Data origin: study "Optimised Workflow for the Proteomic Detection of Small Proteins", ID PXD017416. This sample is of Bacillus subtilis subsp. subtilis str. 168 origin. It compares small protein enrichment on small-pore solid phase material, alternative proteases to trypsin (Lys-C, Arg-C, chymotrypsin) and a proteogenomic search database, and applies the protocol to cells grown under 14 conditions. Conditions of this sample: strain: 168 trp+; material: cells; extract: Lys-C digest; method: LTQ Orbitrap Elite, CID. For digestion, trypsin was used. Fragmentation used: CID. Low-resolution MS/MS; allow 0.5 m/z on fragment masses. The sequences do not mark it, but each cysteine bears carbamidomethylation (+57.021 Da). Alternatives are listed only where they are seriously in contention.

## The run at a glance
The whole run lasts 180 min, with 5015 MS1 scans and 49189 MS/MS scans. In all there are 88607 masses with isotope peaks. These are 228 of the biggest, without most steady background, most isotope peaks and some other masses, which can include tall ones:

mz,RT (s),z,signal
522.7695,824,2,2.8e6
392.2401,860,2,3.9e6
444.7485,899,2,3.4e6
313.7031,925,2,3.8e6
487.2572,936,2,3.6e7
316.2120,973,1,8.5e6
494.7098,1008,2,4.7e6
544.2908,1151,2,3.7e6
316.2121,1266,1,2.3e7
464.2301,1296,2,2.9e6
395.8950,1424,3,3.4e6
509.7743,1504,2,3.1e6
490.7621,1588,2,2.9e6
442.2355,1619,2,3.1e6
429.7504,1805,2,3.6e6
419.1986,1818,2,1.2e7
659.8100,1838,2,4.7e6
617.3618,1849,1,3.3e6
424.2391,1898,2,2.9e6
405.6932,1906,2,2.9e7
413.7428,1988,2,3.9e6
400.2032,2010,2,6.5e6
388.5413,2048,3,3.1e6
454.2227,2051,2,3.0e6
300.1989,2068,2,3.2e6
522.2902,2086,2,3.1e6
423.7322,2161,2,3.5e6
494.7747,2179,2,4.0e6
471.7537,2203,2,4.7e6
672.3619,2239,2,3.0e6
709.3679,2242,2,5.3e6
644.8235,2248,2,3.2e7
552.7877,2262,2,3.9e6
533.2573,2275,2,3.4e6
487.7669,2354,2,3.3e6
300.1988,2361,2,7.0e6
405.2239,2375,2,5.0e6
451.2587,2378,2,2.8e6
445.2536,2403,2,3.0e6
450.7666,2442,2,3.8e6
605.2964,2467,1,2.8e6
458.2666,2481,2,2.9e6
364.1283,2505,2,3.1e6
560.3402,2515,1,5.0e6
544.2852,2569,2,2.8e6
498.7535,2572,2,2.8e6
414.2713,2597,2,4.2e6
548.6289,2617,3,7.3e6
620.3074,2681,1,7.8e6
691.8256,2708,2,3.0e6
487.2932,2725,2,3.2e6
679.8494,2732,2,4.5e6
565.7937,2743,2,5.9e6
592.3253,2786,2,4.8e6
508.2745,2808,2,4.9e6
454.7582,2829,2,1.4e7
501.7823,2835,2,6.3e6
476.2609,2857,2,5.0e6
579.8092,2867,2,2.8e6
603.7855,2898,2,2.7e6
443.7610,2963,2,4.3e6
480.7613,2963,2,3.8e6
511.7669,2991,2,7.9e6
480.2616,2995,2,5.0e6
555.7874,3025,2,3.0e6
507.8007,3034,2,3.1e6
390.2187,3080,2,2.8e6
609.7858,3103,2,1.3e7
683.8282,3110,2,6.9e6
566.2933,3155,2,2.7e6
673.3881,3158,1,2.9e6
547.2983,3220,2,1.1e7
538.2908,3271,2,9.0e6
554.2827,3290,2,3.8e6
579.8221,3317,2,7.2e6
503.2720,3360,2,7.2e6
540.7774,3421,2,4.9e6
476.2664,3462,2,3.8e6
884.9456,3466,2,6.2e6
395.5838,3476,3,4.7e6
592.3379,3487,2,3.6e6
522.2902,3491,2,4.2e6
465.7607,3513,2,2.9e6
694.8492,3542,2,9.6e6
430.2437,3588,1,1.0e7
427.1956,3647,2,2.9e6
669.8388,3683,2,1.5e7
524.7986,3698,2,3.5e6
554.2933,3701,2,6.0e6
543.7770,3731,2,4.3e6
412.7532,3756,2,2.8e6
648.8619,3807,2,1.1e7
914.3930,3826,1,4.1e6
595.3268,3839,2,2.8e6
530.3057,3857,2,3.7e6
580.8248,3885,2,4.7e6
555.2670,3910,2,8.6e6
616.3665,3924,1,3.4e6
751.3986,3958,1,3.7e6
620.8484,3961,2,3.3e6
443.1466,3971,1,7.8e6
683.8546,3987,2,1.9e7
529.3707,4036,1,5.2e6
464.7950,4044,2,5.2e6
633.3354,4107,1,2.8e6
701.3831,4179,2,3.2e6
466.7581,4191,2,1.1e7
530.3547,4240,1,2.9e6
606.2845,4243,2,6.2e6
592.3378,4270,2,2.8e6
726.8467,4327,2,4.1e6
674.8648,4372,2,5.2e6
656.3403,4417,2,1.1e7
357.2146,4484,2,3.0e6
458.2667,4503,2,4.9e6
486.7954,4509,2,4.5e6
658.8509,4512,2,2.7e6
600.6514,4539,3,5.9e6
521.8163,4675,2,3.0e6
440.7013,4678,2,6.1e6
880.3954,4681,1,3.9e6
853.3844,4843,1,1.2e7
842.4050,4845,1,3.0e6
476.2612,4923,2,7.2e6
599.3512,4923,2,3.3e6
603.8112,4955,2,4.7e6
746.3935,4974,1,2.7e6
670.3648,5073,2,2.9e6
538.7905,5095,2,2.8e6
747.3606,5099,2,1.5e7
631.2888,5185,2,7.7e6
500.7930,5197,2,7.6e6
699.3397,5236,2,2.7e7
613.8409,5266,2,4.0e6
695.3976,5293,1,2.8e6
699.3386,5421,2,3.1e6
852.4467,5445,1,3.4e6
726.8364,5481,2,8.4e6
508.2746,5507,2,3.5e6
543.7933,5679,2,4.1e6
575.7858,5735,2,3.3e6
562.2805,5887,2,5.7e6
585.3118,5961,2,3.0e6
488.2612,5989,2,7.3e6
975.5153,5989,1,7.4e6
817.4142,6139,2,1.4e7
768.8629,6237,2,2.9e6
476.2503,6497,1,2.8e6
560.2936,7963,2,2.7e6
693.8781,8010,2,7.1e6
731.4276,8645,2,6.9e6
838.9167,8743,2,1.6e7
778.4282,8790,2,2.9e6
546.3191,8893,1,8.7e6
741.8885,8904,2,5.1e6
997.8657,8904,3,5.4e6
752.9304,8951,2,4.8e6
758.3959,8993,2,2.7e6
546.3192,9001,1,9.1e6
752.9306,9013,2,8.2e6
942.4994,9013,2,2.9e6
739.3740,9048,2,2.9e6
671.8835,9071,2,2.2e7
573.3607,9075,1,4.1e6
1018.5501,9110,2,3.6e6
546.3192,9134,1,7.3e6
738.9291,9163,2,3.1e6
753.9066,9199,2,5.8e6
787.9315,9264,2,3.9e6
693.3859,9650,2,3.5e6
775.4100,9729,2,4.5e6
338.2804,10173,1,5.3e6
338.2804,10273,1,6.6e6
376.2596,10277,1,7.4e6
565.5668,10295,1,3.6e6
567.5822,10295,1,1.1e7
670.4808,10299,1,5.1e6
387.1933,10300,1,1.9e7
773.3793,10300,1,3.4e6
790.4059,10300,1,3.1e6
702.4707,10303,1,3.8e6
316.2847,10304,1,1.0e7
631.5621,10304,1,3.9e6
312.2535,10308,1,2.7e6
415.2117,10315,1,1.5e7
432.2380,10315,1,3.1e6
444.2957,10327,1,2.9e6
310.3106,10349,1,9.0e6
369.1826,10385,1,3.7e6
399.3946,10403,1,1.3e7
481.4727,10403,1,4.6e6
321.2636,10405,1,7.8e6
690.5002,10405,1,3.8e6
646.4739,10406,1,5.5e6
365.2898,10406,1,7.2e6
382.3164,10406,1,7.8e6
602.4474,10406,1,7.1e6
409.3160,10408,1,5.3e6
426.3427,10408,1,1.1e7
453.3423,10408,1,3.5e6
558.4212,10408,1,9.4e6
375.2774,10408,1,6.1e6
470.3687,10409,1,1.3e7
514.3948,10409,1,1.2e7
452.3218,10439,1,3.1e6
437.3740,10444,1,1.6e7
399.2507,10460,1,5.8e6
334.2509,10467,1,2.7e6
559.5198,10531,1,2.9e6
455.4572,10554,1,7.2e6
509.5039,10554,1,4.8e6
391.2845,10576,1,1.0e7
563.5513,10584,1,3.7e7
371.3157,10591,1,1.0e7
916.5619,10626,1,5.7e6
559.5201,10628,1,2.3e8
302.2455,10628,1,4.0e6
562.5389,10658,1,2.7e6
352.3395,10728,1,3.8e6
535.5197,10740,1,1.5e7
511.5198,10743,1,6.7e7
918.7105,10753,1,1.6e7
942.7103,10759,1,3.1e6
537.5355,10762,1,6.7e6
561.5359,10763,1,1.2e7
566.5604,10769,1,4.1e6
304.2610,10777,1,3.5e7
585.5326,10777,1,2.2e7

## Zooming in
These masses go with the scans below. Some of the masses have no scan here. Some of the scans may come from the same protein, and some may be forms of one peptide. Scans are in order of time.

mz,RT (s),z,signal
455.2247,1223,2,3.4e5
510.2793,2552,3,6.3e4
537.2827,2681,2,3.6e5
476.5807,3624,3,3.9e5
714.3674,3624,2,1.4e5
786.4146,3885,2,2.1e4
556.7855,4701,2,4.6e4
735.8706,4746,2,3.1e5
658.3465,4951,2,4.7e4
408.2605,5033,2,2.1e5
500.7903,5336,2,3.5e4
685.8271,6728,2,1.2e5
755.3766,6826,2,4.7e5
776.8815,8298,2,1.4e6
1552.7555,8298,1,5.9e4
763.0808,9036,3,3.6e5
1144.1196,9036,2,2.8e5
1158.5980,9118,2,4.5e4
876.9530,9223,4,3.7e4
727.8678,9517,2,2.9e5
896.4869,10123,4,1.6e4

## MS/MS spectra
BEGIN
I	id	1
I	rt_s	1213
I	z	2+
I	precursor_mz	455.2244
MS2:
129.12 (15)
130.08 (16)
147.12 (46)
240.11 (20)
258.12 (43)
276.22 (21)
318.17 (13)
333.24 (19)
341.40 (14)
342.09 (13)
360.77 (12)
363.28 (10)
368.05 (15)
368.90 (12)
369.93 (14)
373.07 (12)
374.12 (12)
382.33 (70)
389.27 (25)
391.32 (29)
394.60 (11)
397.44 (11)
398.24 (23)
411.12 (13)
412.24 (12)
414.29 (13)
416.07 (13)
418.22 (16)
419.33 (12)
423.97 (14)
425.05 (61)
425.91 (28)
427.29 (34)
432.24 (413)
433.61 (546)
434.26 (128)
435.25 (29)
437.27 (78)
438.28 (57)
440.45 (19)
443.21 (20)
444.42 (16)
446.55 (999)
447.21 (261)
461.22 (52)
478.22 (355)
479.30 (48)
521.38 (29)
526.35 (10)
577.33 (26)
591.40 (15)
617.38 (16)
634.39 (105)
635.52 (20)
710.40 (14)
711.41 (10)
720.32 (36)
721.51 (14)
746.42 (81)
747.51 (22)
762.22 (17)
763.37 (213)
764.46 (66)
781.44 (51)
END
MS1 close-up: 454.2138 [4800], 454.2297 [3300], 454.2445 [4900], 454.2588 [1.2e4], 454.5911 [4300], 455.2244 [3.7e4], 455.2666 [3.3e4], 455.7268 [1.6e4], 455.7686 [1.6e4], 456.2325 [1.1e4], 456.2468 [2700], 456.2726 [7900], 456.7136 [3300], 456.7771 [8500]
Peptide call: [+43.0058]-RYDVGEK (prob. 90%)
Peak assignments:
147.12,y1
258.12,y2-H2O
276.22,y2
432.24,y4
446.55,precursor-H2O^2+
447.21,precursor-NH3^2+
461.22,b3-NH3
478.22,b3
479.30,b3 isotope
577.33,b4
634.39,b5
635.52,b5 isotope
746.42,b6-NH3
747.51,b6-NH3 isotope
763.37,b6
764.46,b6 isotope

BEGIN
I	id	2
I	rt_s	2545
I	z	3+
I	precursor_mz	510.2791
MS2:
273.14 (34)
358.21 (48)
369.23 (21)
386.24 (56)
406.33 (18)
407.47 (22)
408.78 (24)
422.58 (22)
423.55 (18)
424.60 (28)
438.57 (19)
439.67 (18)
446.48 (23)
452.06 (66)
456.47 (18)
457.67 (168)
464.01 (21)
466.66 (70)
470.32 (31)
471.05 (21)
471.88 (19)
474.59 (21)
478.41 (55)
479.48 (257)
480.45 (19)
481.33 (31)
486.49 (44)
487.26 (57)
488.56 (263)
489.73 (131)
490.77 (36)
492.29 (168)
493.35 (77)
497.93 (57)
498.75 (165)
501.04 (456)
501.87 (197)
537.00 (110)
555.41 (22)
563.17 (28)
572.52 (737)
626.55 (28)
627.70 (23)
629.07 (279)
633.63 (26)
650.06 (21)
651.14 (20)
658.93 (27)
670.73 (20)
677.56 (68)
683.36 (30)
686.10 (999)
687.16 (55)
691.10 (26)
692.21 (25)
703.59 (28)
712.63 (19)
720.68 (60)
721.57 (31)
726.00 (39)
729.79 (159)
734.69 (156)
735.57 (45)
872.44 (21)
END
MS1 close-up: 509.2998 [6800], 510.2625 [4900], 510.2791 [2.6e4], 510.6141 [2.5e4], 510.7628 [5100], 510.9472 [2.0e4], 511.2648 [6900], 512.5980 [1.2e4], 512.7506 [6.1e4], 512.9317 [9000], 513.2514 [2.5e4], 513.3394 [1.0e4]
Peptide call: ASNLADIHYIRQK (prob. 99%)
Peak assignments:
386.24,b4
479.48,y7^2+
537.00,y8^2+
572.52,y9^2+ or b6
629.07,y10^2+
686.10,y11^2+
729.79,y12^2+

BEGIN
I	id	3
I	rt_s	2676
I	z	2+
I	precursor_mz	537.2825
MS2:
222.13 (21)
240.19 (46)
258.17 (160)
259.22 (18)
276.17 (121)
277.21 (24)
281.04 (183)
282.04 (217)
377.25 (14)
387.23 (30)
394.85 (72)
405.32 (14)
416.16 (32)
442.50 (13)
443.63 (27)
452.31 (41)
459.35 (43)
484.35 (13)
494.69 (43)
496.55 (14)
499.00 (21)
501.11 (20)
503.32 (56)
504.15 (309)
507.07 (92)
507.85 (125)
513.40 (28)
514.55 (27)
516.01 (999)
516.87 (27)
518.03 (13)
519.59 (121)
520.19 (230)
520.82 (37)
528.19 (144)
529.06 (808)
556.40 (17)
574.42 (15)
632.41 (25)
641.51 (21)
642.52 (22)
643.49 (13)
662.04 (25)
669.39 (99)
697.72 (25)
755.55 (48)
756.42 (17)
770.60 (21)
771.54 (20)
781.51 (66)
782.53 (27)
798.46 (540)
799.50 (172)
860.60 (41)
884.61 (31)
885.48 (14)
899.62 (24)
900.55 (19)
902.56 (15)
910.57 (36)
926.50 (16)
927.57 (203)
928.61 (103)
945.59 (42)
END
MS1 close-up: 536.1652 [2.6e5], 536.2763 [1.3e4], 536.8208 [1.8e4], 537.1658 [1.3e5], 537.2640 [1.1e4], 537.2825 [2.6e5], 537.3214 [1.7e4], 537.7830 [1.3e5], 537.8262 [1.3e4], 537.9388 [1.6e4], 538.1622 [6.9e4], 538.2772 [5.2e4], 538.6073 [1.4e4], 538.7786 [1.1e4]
Peptide call: [+43.0058]-LERNLEEK (prob. 90%)
Peak assignments:
258.17,a2 or y2-H2O
276.17,y2
387.23,y3-H2O
394.85,y6^2+
459.35,y7^2+
528.19,precursor-H2O^2+
632.41,y5
669.39,b5
781.51,b6-NH3
782.53,b6-NH3 isotope
798.46,b6
799.50,b6 isotope
910.57,b7-NH3
927.57,b7
928.61,b7 isotope

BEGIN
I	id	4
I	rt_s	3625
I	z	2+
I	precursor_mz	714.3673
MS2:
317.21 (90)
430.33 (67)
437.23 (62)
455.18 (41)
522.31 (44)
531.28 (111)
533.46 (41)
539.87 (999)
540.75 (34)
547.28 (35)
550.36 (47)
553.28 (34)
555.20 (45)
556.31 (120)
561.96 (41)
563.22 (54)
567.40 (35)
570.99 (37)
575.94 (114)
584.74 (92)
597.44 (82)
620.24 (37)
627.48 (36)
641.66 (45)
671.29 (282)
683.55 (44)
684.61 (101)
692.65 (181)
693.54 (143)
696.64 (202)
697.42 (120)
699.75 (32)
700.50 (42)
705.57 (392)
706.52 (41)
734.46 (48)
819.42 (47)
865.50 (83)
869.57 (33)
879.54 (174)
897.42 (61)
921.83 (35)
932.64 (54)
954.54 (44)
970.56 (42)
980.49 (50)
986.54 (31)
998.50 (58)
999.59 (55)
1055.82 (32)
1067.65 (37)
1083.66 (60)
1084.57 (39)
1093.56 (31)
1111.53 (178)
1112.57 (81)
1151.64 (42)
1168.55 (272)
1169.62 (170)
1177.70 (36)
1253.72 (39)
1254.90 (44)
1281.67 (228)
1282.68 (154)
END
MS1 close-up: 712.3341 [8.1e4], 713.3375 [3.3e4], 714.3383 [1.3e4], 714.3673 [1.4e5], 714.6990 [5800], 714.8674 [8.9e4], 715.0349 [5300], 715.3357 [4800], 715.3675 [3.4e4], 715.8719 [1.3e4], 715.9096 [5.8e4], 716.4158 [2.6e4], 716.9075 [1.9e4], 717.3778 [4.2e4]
Peptide call: SFDGRGNYTLGIK (prob. 99%)
Peak assignments:
317.21,y3
430.33,y4
531.28,y5
539.87,y10^2+
556.31,b10^2+
563.22,b5
584.74,b11^2+
597.44,y11^2+
620.24,b6
705.57,precursor-H2O^2+
734.46,b7
865.50,y8
897.42,b8
980.49,b9-H2O
998.50,b9
1093.56,b10-H2O
1111.53,b10
1112.57,b10 isotope
1168.55,b11
1169.62,b11 isotope
1281.67,b12
1282.68,b12 isotope

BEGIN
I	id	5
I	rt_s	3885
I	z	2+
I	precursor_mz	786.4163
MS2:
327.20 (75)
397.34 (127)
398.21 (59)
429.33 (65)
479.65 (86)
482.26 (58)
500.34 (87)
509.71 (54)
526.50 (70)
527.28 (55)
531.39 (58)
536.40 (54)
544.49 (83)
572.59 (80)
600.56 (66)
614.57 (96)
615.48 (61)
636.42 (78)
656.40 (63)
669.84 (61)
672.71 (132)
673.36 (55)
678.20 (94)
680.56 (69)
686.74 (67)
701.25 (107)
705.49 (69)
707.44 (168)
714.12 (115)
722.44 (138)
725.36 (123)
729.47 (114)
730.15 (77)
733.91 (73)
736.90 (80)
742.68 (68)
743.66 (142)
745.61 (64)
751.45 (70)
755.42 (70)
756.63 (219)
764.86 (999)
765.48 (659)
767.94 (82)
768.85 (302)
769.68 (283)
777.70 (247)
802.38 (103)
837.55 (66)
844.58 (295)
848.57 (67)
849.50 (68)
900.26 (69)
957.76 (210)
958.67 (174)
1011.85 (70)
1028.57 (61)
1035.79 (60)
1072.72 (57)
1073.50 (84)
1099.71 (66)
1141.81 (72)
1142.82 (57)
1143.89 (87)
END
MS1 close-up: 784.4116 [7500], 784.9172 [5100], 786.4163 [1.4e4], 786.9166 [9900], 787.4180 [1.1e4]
Compared with scan 2, this peptide measures about 43.00 Da heavier. Shared peaks include that scan's y7^2+ and y12^2+. Moved by the same mass: scan 2's b4 to 429.33.
Peptide call: [+43.0058]-ASNLADIHYIRQK (prob. 80%)
Peak assignments:
429.33,b4
479.65,y7^2+
482.26,b5-H2O
500.34,b5
526.50,y4-H2O
544.49,y4
572.59,y9^2+
707.44,y5
729.47,y12^2+
777.70,precursor-H2O^2+
837.55,a8
844.58,y6
848.57,b8-NH3
957.76,y7
1028.57,b9
1072.72,y8
1141.81,b10
1142.82,b10 isotope
1143.89,y9

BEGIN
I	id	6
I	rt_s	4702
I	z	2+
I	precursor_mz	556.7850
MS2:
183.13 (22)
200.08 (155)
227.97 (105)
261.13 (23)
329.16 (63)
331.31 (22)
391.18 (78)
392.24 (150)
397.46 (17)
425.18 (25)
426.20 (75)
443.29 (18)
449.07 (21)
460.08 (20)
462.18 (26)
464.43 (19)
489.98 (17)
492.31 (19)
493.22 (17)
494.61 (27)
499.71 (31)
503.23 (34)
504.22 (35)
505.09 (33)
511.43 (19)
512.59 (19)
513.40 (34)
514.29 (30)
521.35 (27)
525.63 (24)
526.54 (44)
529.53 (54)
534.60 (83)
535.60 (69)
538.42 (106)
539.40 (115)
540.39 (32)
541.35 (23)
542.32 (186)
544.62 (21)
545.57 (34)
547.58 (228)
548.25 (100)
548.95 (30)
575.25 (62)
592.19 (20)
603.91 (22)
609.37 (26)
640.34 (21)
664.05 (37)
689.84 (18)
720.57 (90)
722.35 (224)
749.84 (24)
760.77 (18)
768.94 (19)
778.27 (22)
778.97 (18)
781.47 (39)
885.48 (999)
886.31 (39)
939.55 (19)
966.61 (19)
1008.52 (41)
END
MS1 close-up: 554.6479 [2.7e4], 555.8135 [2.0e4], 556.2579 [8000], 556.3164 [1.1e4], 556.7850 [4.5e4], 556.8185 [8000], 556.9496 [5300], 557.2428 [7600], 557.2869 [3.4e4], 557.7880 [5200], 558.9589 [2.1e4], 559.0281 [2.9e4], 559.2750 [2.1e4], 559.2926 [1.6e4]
Peptide call: NIYFADIEK (prob. 90%)
Peak assignments:
200.08,a2
227.97,b2
391.18,b3
499.71,y8^2+
504.22,y4
538.42,b4
547.58,precursor-H2O^2+
575.25,y5
592.19,b5-NH3
609.37,b5
722.35,y6
885.48,y7
886.31,y7 isotope

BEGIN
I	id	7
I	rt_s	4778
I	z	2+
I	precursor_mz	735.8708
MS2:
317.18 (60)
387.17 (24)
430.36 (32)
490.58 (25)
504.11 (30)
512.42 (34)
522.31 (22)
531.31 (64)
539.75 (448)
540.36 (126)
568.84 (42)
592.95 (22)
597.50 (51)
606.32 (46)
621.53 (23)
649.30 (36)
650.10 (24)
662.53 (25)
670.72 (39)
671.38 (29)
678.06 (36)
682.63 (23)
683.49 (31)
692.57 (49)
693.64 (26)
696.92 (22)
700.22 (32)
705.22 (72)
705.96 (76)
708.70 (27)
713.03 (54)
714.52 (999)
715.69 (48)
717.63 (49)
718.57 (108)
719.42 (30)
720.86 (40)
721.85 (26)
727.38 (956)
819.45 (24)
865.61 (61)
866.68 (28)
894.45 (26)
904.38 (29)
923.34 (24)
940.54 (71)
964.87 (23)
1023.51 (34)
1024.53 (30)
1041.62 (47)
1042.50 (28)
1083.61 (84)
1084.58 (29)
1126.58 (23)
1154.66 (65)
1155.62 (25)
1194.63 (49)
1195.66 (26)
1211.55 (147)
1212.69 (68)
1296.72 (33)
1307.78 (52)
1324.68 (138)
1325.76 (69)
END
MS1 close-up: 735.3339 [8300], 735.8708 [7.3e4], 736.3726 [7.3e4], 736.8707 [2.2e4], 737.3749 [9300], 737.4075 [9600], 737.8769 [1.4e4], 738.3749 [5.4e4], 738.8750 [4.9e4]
Compared with scan 4, this peptide measures about 43.01 Da heavier. Shared peaks include scan 4's y3, y4, y8 and y10^2+. Shifted by that mass: scan 4's b5 to 606.32, b8 to 940.54, b9 to 1041.62, b10 to 1154.66, b11 to 1211.55.
Peptide call: [+43.0058]-SFDGRGNYTLGIK (prob. 85%)
Peak assignments:
317.18,y3
430.36,y4
539.75,y10^2+
606.32,b5
865.61,y8
866.68,y8 isotope
940.54,b8
1023.51,b9-H2O
1041.62,b9
1042.50,b9 isotope
1154.66,b10
1155.62,b10 isotope
1194.63,b11-NH3
1195.66,b11-NH3 isotope
1211.55,b11
1212.69,b11 isotope
1307.78,b12-NH3
1324.68,b12
1325.76,b12 isotope

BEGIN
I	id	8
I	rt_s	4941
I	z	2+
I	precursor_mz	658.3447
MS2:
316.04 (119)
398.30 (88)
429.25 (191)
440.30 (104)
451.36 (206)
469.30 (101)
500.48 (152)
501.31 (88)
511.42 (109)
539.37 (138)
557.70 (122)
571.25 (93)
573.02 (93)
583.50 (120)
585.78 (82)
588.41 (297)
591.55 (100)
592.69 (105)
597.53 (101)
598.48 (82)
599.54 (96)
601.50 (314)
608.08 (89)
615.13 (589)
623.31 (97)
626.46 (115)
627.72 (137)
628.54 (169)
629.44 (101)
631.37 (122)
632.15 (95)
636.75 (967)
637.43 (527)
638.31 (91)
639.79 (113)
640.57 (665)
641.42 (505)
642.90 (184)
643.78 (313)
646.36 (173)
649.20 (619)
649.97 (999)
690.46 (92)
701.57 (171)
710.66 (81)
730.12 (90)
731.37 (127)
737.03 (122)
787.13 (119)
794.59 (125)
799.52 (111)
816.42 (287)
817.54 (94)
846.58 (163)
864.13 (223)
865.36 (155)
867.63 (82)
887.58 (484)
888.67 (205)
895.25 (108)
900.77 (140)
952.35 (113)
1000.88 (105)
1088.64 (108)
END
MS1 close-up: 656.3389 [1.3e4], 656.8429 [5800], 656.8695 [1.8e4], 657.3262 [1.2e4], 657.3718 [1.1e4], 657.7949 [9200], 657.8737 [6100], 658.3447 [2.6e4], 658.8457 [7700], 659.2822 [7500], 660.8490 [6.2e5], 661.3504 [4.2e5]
Peptide call: [+43.0058]-ASNLADIHYIR (prob. 80%)
Peak assignments:
316.04,b3
429.25,b4
451.36,y3
588.41,y4
601.50,y10^2+
615.13,b6
649.20,precursor-H2O^2+
701.57,y5
799.52,y6-NH3
816.42,y6
817.54,y6 isotope
887.58,y7
888.67,y7 isotope

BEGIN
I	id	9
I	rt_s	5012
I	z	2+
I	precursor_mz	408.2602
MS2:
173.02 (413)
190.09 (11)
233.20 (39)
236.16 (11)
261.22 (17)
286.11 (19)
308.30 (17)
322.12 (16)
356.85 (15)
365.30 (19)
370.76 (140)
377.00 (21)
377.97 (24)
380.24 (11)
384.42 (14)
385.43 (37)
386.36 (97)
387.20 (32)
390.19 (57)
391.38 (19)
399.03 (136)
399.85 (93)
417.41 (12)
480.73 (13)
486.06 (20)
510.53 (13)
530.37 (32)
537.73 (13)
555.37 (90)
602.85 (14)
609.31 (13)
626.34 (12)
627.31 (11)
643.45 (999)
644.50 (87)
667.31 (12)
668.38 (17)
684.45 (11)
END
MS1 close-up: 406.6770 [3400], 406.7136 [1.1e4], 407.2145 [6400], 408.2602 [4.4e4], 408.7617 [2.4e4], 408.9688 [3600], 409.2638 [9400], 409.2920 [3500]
Peptide call: TALLNRK (prob. 60%)
Peak assignments:
173.02,b2
530.37,y4
643.45,y5
644.50,y5 isotope

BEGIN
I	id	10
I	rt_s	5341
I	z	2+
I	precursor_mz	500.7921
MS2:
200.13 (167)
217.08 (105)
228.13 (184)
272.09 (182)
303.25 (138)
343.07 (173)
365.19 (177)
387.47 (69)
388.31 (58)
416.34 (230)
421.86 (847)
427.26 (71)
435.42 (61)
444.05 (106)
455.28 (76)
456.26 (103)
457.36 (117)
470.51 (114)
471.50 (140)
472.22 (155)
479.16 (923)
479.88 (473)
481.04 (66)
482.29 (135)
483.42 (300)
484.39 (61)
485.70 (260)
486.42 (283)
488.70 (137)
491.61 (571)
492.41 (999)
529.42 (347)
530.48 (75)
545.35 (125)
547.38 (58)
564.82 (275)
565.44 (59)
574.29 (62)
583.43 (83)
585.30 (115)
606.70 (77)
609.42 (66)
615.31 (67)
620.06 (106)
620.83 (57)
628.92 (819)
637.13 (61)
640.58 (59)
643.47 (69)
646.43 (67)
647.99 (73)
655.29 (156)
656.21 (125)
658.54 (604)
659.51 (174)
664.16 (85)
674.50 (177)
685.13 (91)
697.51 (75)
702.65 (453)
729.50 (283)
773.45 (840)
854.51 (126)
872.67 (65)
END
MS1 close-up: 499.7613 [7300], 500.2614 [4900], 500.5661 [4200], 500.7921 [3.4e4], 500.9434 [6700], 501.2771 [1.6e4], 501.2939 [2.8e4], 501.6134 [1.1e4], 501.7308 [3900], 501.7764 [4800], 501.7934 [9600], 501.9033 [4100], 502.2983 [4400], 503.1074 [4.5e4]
Peptide call: [+43.0058]-DLAELIRK (prob. 80%)
Peak assignments:
272.09,b2
303.25,y2
343.07,b3
416.34,y3
421.86,y7^2+
472.22,b4
491.61,precursor-H2O^2+
529.42,y4
530.48,y4 isotope
585.30,b5
640.58,y5-H2O
658.54,y5
659.51,y5 isotope
729.50,y6
854.51,b7

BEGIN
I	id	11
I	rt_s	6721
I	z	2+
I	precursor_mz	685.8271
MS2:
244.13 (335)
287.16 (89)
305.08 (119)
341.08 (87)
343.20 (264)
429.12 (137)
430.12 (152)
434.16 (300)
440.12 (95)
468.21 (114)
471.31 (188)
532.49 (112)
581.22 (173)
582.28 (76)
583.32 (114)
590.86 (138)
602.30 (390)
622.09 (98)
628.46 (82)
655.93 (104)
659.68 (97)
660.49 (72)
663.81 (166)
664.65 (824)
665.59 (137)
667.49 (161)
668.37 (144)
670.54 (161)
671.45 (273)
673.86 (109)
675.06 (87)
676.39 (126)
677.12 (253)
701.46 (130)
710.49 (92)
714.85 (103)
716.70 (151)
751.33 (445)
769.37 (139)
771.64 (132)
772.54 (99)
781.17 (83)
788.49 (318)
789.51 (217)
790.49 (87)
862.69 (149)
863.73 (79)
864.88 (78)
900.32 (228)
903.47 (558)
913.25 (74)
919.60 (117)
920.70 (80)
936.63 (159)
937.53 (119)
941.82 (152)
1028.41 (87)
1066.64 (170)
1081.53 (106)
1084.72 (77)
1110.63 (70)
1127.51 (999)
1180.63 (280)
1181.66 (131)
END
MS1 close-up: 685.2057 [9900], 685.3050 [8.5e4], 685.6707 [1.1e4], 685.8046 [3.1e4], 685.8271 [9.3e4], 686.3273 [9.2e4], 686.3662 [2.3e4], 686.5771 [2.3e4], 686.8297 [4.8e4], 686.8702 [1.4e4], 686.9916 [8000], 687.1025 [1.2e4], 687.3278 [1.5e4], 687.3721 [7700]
Peptide call: [+43.0058]-FNYDSVMQVPK (prob. 90%)
Peak assignments:
244.13,y2
287.16,b2-H2O
305.08,b2
343.20,y3
440.12,a3
468.21,b3
471.31,y4
583.32,b4
590.86,y10^2+
602.30,y5
677.12,precursor-H2O^2+
701.46,y6
751.33,b6-H2O
769.37,b6
788.49,y7
900.32,b7
903.47,y8
1028.41,b8
1066.64,y9
1110.63,b9-NH3
1127.51,b9
1180.63,y10
1181.66,y10 isotope

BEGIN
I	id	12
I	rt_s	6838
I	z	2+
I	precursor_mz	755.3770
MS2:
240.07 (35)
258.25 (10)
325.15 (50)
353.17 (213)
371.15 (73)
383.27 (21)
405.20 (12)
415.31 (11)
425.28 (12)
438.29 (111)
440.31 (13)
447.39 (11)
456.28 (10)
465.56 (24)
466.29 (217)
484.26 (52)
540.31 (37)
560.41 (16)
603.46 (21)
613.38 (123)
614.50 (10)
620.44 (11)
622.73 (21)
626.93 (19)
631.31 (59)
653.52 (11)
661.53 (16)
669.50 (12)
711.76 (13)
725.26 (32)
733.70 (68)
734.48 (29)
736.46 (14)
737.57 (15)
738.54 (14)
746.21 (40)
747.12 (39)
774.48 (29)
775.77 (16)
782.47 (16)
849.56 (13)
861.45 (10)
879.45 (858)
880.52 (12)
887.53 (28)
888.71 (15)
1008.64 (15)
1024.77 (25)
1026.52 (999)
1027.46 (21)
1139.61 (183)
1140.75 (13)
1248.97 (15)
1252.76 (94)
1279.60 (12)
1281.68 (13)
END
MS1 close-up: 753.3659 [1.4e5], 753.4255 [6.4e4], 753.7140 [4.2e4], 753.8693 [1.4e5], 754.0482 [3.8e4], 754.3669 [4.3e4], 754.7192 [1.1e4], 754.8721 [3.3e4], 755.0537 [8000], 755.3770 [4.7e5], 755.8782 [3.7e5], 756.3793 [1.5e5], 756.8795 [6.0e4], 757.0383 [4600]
Peptide call: EQLIFPEIDYDK (prob. 99%)
Peak assignments:
240.07,b2-H2O
353.17,b3-H2O
371.15,b3
425.28,y3
466.29,b4-H2O
484.26,b4
540.31,y4
603.46,a5
613.38,b5-H2O
614.50,b5-H2O isotope
631.31,b5
879.45,y7
880.52,y7 isotope
1026.52,y8
1027.46,y8 isotope
1139.61,y9
1140.75,y9 isotope
1252.76,y10

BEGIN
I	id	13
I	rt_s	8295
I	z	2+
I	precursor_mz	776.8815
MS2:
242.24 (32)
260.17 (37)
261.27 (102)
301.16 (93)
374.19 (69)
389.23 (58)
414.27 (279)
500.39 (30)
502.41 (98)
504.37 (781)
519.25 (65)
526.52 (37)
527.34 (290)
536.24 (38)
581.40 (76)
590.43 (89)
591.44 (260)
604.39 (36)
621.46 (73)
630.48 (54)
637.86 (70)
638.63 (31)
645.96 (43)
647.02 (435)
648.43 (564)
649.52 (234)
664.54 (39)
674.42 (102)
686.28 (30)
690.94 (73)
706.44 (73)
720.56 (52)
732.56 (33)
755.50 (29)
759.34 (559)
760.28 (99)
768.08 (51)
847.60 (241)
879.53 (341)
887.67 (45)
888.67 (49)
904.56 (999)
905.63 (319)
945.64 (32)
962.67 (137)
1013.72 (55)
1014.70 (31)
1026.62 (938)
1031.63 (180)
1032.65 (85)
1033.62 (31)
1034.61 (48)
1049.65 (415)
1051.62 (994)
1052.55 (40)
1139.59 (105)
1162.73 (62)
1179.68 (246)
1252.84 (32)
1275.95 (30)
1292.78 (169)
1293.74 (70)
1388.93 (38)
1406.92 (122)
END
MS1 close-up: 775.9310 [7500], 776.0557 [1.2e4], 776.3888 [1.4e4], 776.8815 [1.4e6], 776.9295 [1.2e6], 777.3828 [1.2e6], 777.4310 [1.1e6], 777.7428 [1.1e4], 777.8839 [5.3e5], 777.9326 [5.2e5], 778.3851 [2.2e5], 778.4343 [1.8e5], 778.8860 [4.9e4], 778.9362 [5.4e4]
Relative to scan 12, this peptide measures about 43.01 Da heavier. The peaks in common include that scan's y7, y8, y9 and y10. Moved by the same mass: scan 12's b3 to 414.27, b4 to 527.34, b5 to 674.42.
Peptide call: [+43.0058]-EQLIFPEIDYDK (prob. 90%)
Peak assignments:
301.16,b2
414.27,b3
527.34,b4
674.42,b5
690.94,y11^2+
768.08,precursor-H2O^2+
879.53,y7
1013.72,b8
1014.70,b8 isotope
1026.62,y8
1139.59,y9
1252.84,y10

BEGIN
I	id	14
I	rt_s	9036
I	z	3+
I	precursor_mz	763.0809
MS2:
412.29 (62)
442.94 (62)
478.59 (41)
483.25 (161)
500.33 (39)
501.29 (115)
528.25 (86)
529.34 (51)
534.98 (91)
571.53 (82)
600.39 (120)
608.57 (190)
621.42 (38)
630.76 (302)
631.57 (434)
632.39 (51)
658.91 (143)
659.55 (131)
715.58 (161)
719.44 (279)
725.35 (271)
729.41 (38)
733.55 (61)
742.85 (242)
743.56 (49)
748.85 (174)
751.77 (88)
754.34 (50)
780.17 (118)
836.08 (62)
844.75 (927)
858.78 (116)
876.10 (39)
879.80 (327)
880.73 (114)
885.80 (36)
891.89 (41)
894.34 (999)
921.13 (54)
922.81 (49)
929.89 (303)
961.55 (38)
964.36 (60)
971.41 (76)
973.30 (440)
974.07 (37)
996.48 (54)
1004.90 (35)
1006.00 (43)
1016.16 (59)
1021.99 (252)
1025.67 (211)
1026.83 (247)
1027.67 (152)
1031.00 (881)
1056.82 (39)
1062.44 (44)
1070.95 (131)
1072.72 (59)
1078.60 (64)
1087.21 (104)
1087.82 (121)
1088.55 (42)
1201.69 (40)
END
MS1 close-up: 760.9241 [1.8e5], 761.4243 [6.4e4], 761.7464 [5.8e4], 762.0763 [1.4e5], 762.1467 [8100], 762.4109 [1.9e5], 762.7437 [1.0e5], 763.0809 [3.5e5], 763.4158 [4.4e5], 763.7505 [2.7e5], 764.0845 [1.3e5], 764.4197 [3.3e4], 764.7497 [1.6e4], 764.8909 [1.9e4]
Peptide call: [+43.0058]-AIDSAVEELTFIAGQKPVVTR (prob. 85%)
Peak assignments:
442.94,y8^2+
483.25,b5-H2O
501.29,b5
534.98,y10^2+
571.53,y5
600.39,b6
608.57,y11^2+
658.91,y12^2+
715.58,y13^2+
725.35,y20^3+
729.41,b7
780.17,y14^2+
844.75,y15^2+
894.34,y16^2+
929.89,y17^2+
971.41,b9
973.30,y18^2+
1031.00,y19^2+
1087.21,y20^2+

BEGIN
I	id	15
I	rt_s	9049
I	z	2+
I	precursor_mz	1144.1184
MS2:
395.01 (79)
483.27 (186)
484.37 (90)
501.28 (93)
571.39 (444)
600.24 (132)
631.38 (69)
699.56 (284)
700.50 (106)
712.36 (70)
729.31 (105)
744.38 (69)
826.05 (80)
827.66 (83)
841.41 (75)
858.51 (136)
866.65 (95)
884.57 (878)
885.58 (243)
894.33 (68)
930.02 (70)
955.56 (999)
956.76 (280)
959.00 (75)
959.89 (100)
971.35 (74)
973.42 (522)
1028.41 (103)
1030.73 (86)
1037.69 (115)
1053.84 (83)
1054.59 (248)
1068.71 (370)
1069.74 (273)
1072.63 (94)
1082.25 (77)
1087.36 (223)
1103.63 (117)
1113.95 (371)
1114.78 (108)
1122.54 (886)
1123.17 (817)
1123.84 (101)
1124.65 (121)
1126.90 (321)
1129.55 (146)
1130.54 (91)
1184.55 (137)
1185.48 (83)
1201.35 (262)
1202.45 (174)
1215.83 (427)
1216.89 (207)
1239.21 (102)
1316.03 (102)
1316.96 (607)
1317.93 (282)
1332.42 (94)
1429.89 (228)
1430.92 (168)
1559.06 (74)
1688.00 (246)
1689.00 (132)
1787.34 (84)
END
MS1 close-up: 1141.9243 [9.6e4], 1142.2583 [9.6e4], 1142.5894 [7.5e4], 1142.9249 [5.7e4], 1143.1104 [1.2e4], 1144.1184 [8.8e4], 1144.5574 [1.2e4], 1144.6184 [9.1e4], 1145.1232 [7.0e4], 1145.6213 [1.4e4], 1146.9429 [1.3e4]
The same neutral mass as scan 14, in a different charge state and at about the same time. The peaks in common include that scan's b7, b9, y5, y16^2+, y17^2+, y18^2+, y19^2+ and y20^2+.
Peptide call: [+43.0058]-AIDSAVEELTFIAGQKPVVTR (prob. 75%)
Peak assignments:
483.27,b5-H2O
501.28,b5
571.39,y5
600.24,b6
699.56,y6
700.50,y6 isotope
712.36,b7-NH3
729.31,b7
827.66,y7
841.41,b8-NH3
858.51,b8
866.65,y8-H2O
884.57,y8
885.58,y8 isotope
894.33,y16^2+
930.02,y17^2+
955.56,y9
971.35,b9
973.42,y18^2+
1030.73,y19^2+
1054.59,b10-H2O
1068.71,y10
1069.74,y10 isotope
1072.63,b10
1087.36,y20^2+
1215.83,y11
1216.89,y11 isotope
1316.96,y12
1317.93,y12 isotope
1429.89,y13
1430.92,y13 isotope
1559.06,y14
1688.00,y15
1689.00,y15 isotope

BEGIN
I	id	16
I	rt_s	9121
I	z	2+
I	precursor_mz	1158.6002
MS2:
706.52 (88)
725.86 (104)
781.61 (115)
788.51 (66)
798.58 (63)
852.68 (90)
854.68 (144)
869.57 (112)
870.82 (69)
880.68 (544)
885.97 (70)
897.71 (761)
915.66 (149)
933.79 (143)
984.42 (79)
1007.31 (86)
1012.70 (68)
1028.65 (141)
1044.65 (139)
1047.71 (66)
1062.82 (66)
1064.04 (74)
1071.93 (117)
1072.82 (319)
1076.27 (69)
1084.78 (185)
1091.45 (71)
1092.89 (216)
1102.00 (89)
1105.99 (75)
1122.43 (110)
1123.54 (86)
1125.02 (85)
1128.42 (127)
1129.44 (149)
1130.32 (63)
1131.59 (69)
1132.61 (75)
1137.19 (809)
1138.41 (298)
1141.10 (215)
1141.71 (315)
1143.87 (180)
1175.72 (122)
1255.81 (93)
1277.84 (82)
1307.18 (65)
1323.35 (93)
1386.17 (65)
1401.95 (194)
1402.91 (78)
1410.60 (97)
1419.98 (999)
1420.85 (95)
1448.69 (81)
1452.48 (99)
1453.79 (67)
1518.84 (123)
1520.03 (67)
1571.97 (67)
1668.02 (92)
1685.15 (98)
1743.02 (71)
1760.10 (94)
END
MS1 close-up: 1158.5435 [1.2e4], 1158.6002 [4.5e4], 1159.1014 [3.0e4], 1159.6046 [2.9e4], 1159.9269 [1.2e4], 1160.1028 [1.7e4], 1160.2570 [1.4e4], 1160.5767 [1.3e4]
Peptide call: [+43.0058]-ELRDQLVPFMEGLLNKEEI (prob. 85%)
Peak assignments:
781.61,b6-NH3
798.58,b6
869.57,a7
880.68,y15^2+
897.71,b7
915.66,y8
1007.31,y17-H2O^2+
1028.65,b17^2+
1044.65,y9
1072.82,y18^2+
1141.71,b9
1175.72,y10
1255.81,b10-NH3
1419.98,y12
1420.85,y12 isotope
1518.84,y13
1520.03,y13 isotope
1571.97,b13
1668.02,b14-NH3
1743.02,y15-NH3
1760.10,y15

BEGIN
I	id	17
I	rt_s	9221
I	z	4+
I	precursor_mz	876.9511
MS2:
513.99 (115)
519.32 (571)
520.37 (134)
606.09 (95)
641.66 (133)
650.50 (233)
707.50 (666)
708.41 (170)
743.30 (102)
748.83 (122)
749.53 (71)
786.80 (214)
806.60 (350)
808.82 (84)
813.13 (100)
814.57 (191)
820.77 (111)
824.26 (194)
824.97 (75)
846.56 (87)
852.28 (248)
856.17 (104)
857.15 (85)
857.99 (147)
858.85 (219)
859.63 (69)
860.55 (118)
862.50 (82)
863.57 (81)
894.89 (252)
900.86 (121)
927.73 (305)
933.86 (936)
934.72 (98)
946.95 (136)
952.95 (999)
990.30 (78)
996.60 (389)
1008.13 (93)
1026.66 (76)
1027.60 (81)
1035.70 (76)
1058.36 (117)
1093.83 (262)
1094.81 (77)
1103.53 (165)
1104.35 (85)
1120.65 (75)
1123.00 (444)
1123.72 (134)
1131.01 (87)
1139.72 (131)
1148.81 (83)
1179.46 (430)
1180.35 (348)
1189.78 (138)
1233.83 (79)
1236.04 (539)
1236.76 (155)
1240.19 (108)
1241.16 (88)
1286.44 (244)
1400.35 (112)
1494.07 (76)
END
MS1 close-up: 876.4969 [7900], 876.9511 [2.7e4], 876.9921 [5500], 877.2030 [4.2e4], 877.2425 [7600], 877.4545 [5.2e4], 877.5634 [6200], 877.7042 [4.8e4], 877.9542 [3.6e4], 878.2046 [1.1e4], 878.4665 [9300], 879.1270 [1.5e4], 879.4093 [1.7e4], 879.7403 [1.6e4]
Peptide call: [+43.0058]-VRGMDIVIVTTANTDEEARELLTQVGMPFQK (prob. 60%)
Peak assignments:
513.99,b9^2+
519.32,y4
520.37,y4 isotope
650.50,y5
707.50,y6
708.41,y6 isotope
806.60,y7
814.57,b7
860.55,y23^3+
900.86,b24^3+
927.73,b8
933.86,b25^3+
952.95,b26^3+
1026.66,b9
1035.70,y9
1058.36,b19^2+
1120.65,b30^3+
1123.00,b20^2+
1148.81,y10
1179.46,b21^2+
1189.78,y21^2+
1236.04,b22^2+
1240.19,y22^2+
1286.44,b23^2+
1494.07,b27^2+

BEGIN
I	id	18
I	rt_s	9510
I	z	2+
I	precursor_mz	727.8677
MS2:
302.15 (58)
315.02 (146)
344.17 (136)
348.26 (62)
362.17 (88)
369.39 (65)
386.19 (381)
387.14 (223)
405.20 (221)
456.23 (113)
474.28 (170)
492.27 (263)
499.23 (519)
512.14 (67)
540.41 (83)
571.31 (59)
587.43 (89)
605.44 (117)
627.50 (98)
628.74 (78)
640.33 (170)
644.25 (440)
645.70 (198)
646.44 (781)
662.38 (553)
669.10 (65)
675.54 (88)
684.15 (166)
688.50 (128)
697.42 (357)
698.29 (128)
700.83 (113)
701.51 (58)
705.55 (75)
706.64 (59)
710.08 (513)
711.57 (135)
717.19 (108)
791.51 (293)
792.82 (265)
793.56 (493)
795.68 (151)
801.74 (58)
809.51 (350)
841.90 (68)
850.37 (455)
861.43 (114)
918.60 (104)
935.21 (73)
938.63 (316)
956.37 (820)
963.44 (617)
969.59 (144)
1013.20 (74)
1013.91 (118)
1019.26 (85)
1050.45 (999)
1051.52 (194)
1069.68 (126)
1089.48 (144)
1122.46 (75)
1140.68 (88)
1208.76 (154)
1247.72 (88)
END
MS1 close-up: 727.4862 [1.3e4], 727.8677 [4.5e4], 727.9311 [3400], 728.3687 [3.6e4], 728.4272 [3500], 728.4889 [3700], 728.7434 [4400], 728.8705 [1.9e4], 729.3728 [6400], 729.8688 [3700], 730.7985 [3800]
Peptide call: none found

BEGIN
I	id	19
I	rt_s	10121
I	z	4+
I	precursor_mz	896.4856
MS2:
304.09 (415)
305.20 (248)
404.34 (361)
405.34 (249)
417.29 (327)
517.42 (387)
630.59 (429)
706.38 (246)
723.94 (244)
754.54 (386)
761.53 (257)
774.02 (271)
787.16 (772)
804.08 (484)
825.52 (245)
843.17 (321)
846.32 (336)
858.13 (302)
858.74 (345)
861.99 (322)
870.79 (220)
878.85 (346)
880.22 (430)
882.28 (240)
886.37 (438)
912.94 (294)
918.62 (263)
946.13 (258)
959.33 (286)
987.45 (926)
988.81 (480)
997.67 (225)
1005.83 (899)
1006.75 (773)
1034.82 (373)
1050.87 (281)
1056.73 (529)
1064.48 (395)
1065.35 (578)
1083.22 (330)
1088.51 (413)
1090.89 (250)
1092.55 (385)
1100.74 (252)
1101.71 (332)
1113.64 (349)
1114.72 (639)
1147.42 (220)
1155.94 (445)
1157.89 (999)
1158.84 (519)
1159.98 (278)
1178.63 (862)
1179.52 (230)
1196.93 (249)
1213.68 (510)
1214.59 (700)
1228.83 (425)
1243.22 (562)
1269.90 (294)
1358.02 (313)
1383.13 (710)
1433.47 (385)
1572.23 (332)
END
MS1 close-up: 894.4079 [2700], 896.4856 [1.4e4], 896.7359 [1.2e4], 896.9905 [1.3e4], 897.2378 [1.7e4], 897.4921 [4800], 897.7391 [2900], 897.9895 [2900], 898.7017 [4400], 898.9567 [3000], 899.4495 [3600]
Peptide call: [+43.0058]-EMLPIVDKPTIQYIIEEAVEAGIEDIIIVTGK (prob. 40%); or EMLPIVDK[+43.0058]PTIQYIIEEAVEAGIEDIIIVTGK (prob. 15%)
Peak assignments for the leading candidate:
304.09,b2
404.34,y4
417.29,b3
517.42,y5
630.59,y6
843.17,b14^2+
858.74,y8
987.45,y9
997.67,y19-H2O^2+
1056.73,y29^3+
1064.48,b18^2+
1088.51,y20^2+
1100.74,y10
1113.64,b19^2+
1157.89,y11
1158.84,y11 isotope
1213.68,b21^2+
1228.83,y12
1358.02,y13

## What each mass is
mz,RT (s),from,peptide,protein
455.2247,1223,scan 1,[+43.0058]-RYDVGEK,gtaB
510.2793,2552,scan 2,ASNLADIHYIRQK,gtaB
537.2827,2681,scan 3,[+43.0058]-LERNLEEK,gtaB (or a close relative)
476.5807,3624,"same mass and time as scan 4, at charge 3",SFDGRGNYTLGIK,rplE
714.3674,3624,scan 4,SFDGRGNYTLGIK,rplE
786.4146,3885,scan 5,[+43.0058]-ASNLADIHYIRQK (uncertain),"gtaB, if the peptide is right"
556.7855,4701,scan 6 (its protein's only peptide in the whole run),NIYFADIEK,ytkD (rests on one peptide)
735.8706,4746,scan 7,[+43.0058]-SFDGRGNYTLGIK,rplE
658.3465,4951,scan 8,[+43.0058]-ASNLADIHYIR (uncertain),"gtaB, if the peptide is right"
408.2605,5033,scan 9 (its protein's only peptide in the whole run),TALLNRK (uncertain),"YolD-like family protein (A0A8I2B7I5), if the peptide is right (rests on one peptide)"
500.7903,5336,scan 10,[+43.0058]-DLAELIRK (uncertain),"dynA, if the peptide is right"
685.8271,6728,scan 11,[+43.0058]-FNYDSVMQVPK,rplE
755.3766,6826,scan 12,EQLIFPEIDYDK,rplE
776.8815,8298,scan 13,[+43.0058]-EQLIFPEIDYDK,rplE
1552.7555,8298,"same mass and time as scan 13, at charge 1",[+43.0058]-EQLIFPEIDYDK,rplE
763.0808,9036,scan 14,[+43.0058]-AIDSAVEELTFIAGQKPVVTR,rplE
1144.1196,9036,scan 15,[+43.0058]-AIDSAVEELTFIAGQKPVVTR (uncertain),"rplE, if the peptide is right"
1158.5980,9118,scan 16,[+43.0058]-ELRDQLVPFMEGLLNKEEI,gtaB
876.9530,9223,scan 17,[+43.0058]-VRGMDIVIVTTANTDEEARELLTQVGMPFQK (uncertain),"rplE, if the peptide is right"
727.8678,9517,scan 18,unknown,-
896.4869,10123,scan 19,[+43.0058]-EMLPIVDKPTIQYIIEEAVEAGIEDIIIVTGK (only a guess),"gtaB, if the peptide is right"

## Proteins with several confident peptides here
- Scans 1, 2, 3 and 16: 4 peptides of UTP--glucose-1-phosphate uridylyltransferase (gtaB, Q05852). These scans cover residues 74-81, 93-105, 252-258 and 274-292 of its 292 residues. 1 of the peptides could also come from a close relative. Scans 5, 8 and 19 may belong here too.
- Scans 4, 7, 11, 12, 13 and 14: 4 peptides of Large ribosomal subunit protein uL5 (rplE, P12877). These scans cover residues 20-30, 49-69 and 121-145 of its 179 residues. Scans 15 and 17 may belong here too.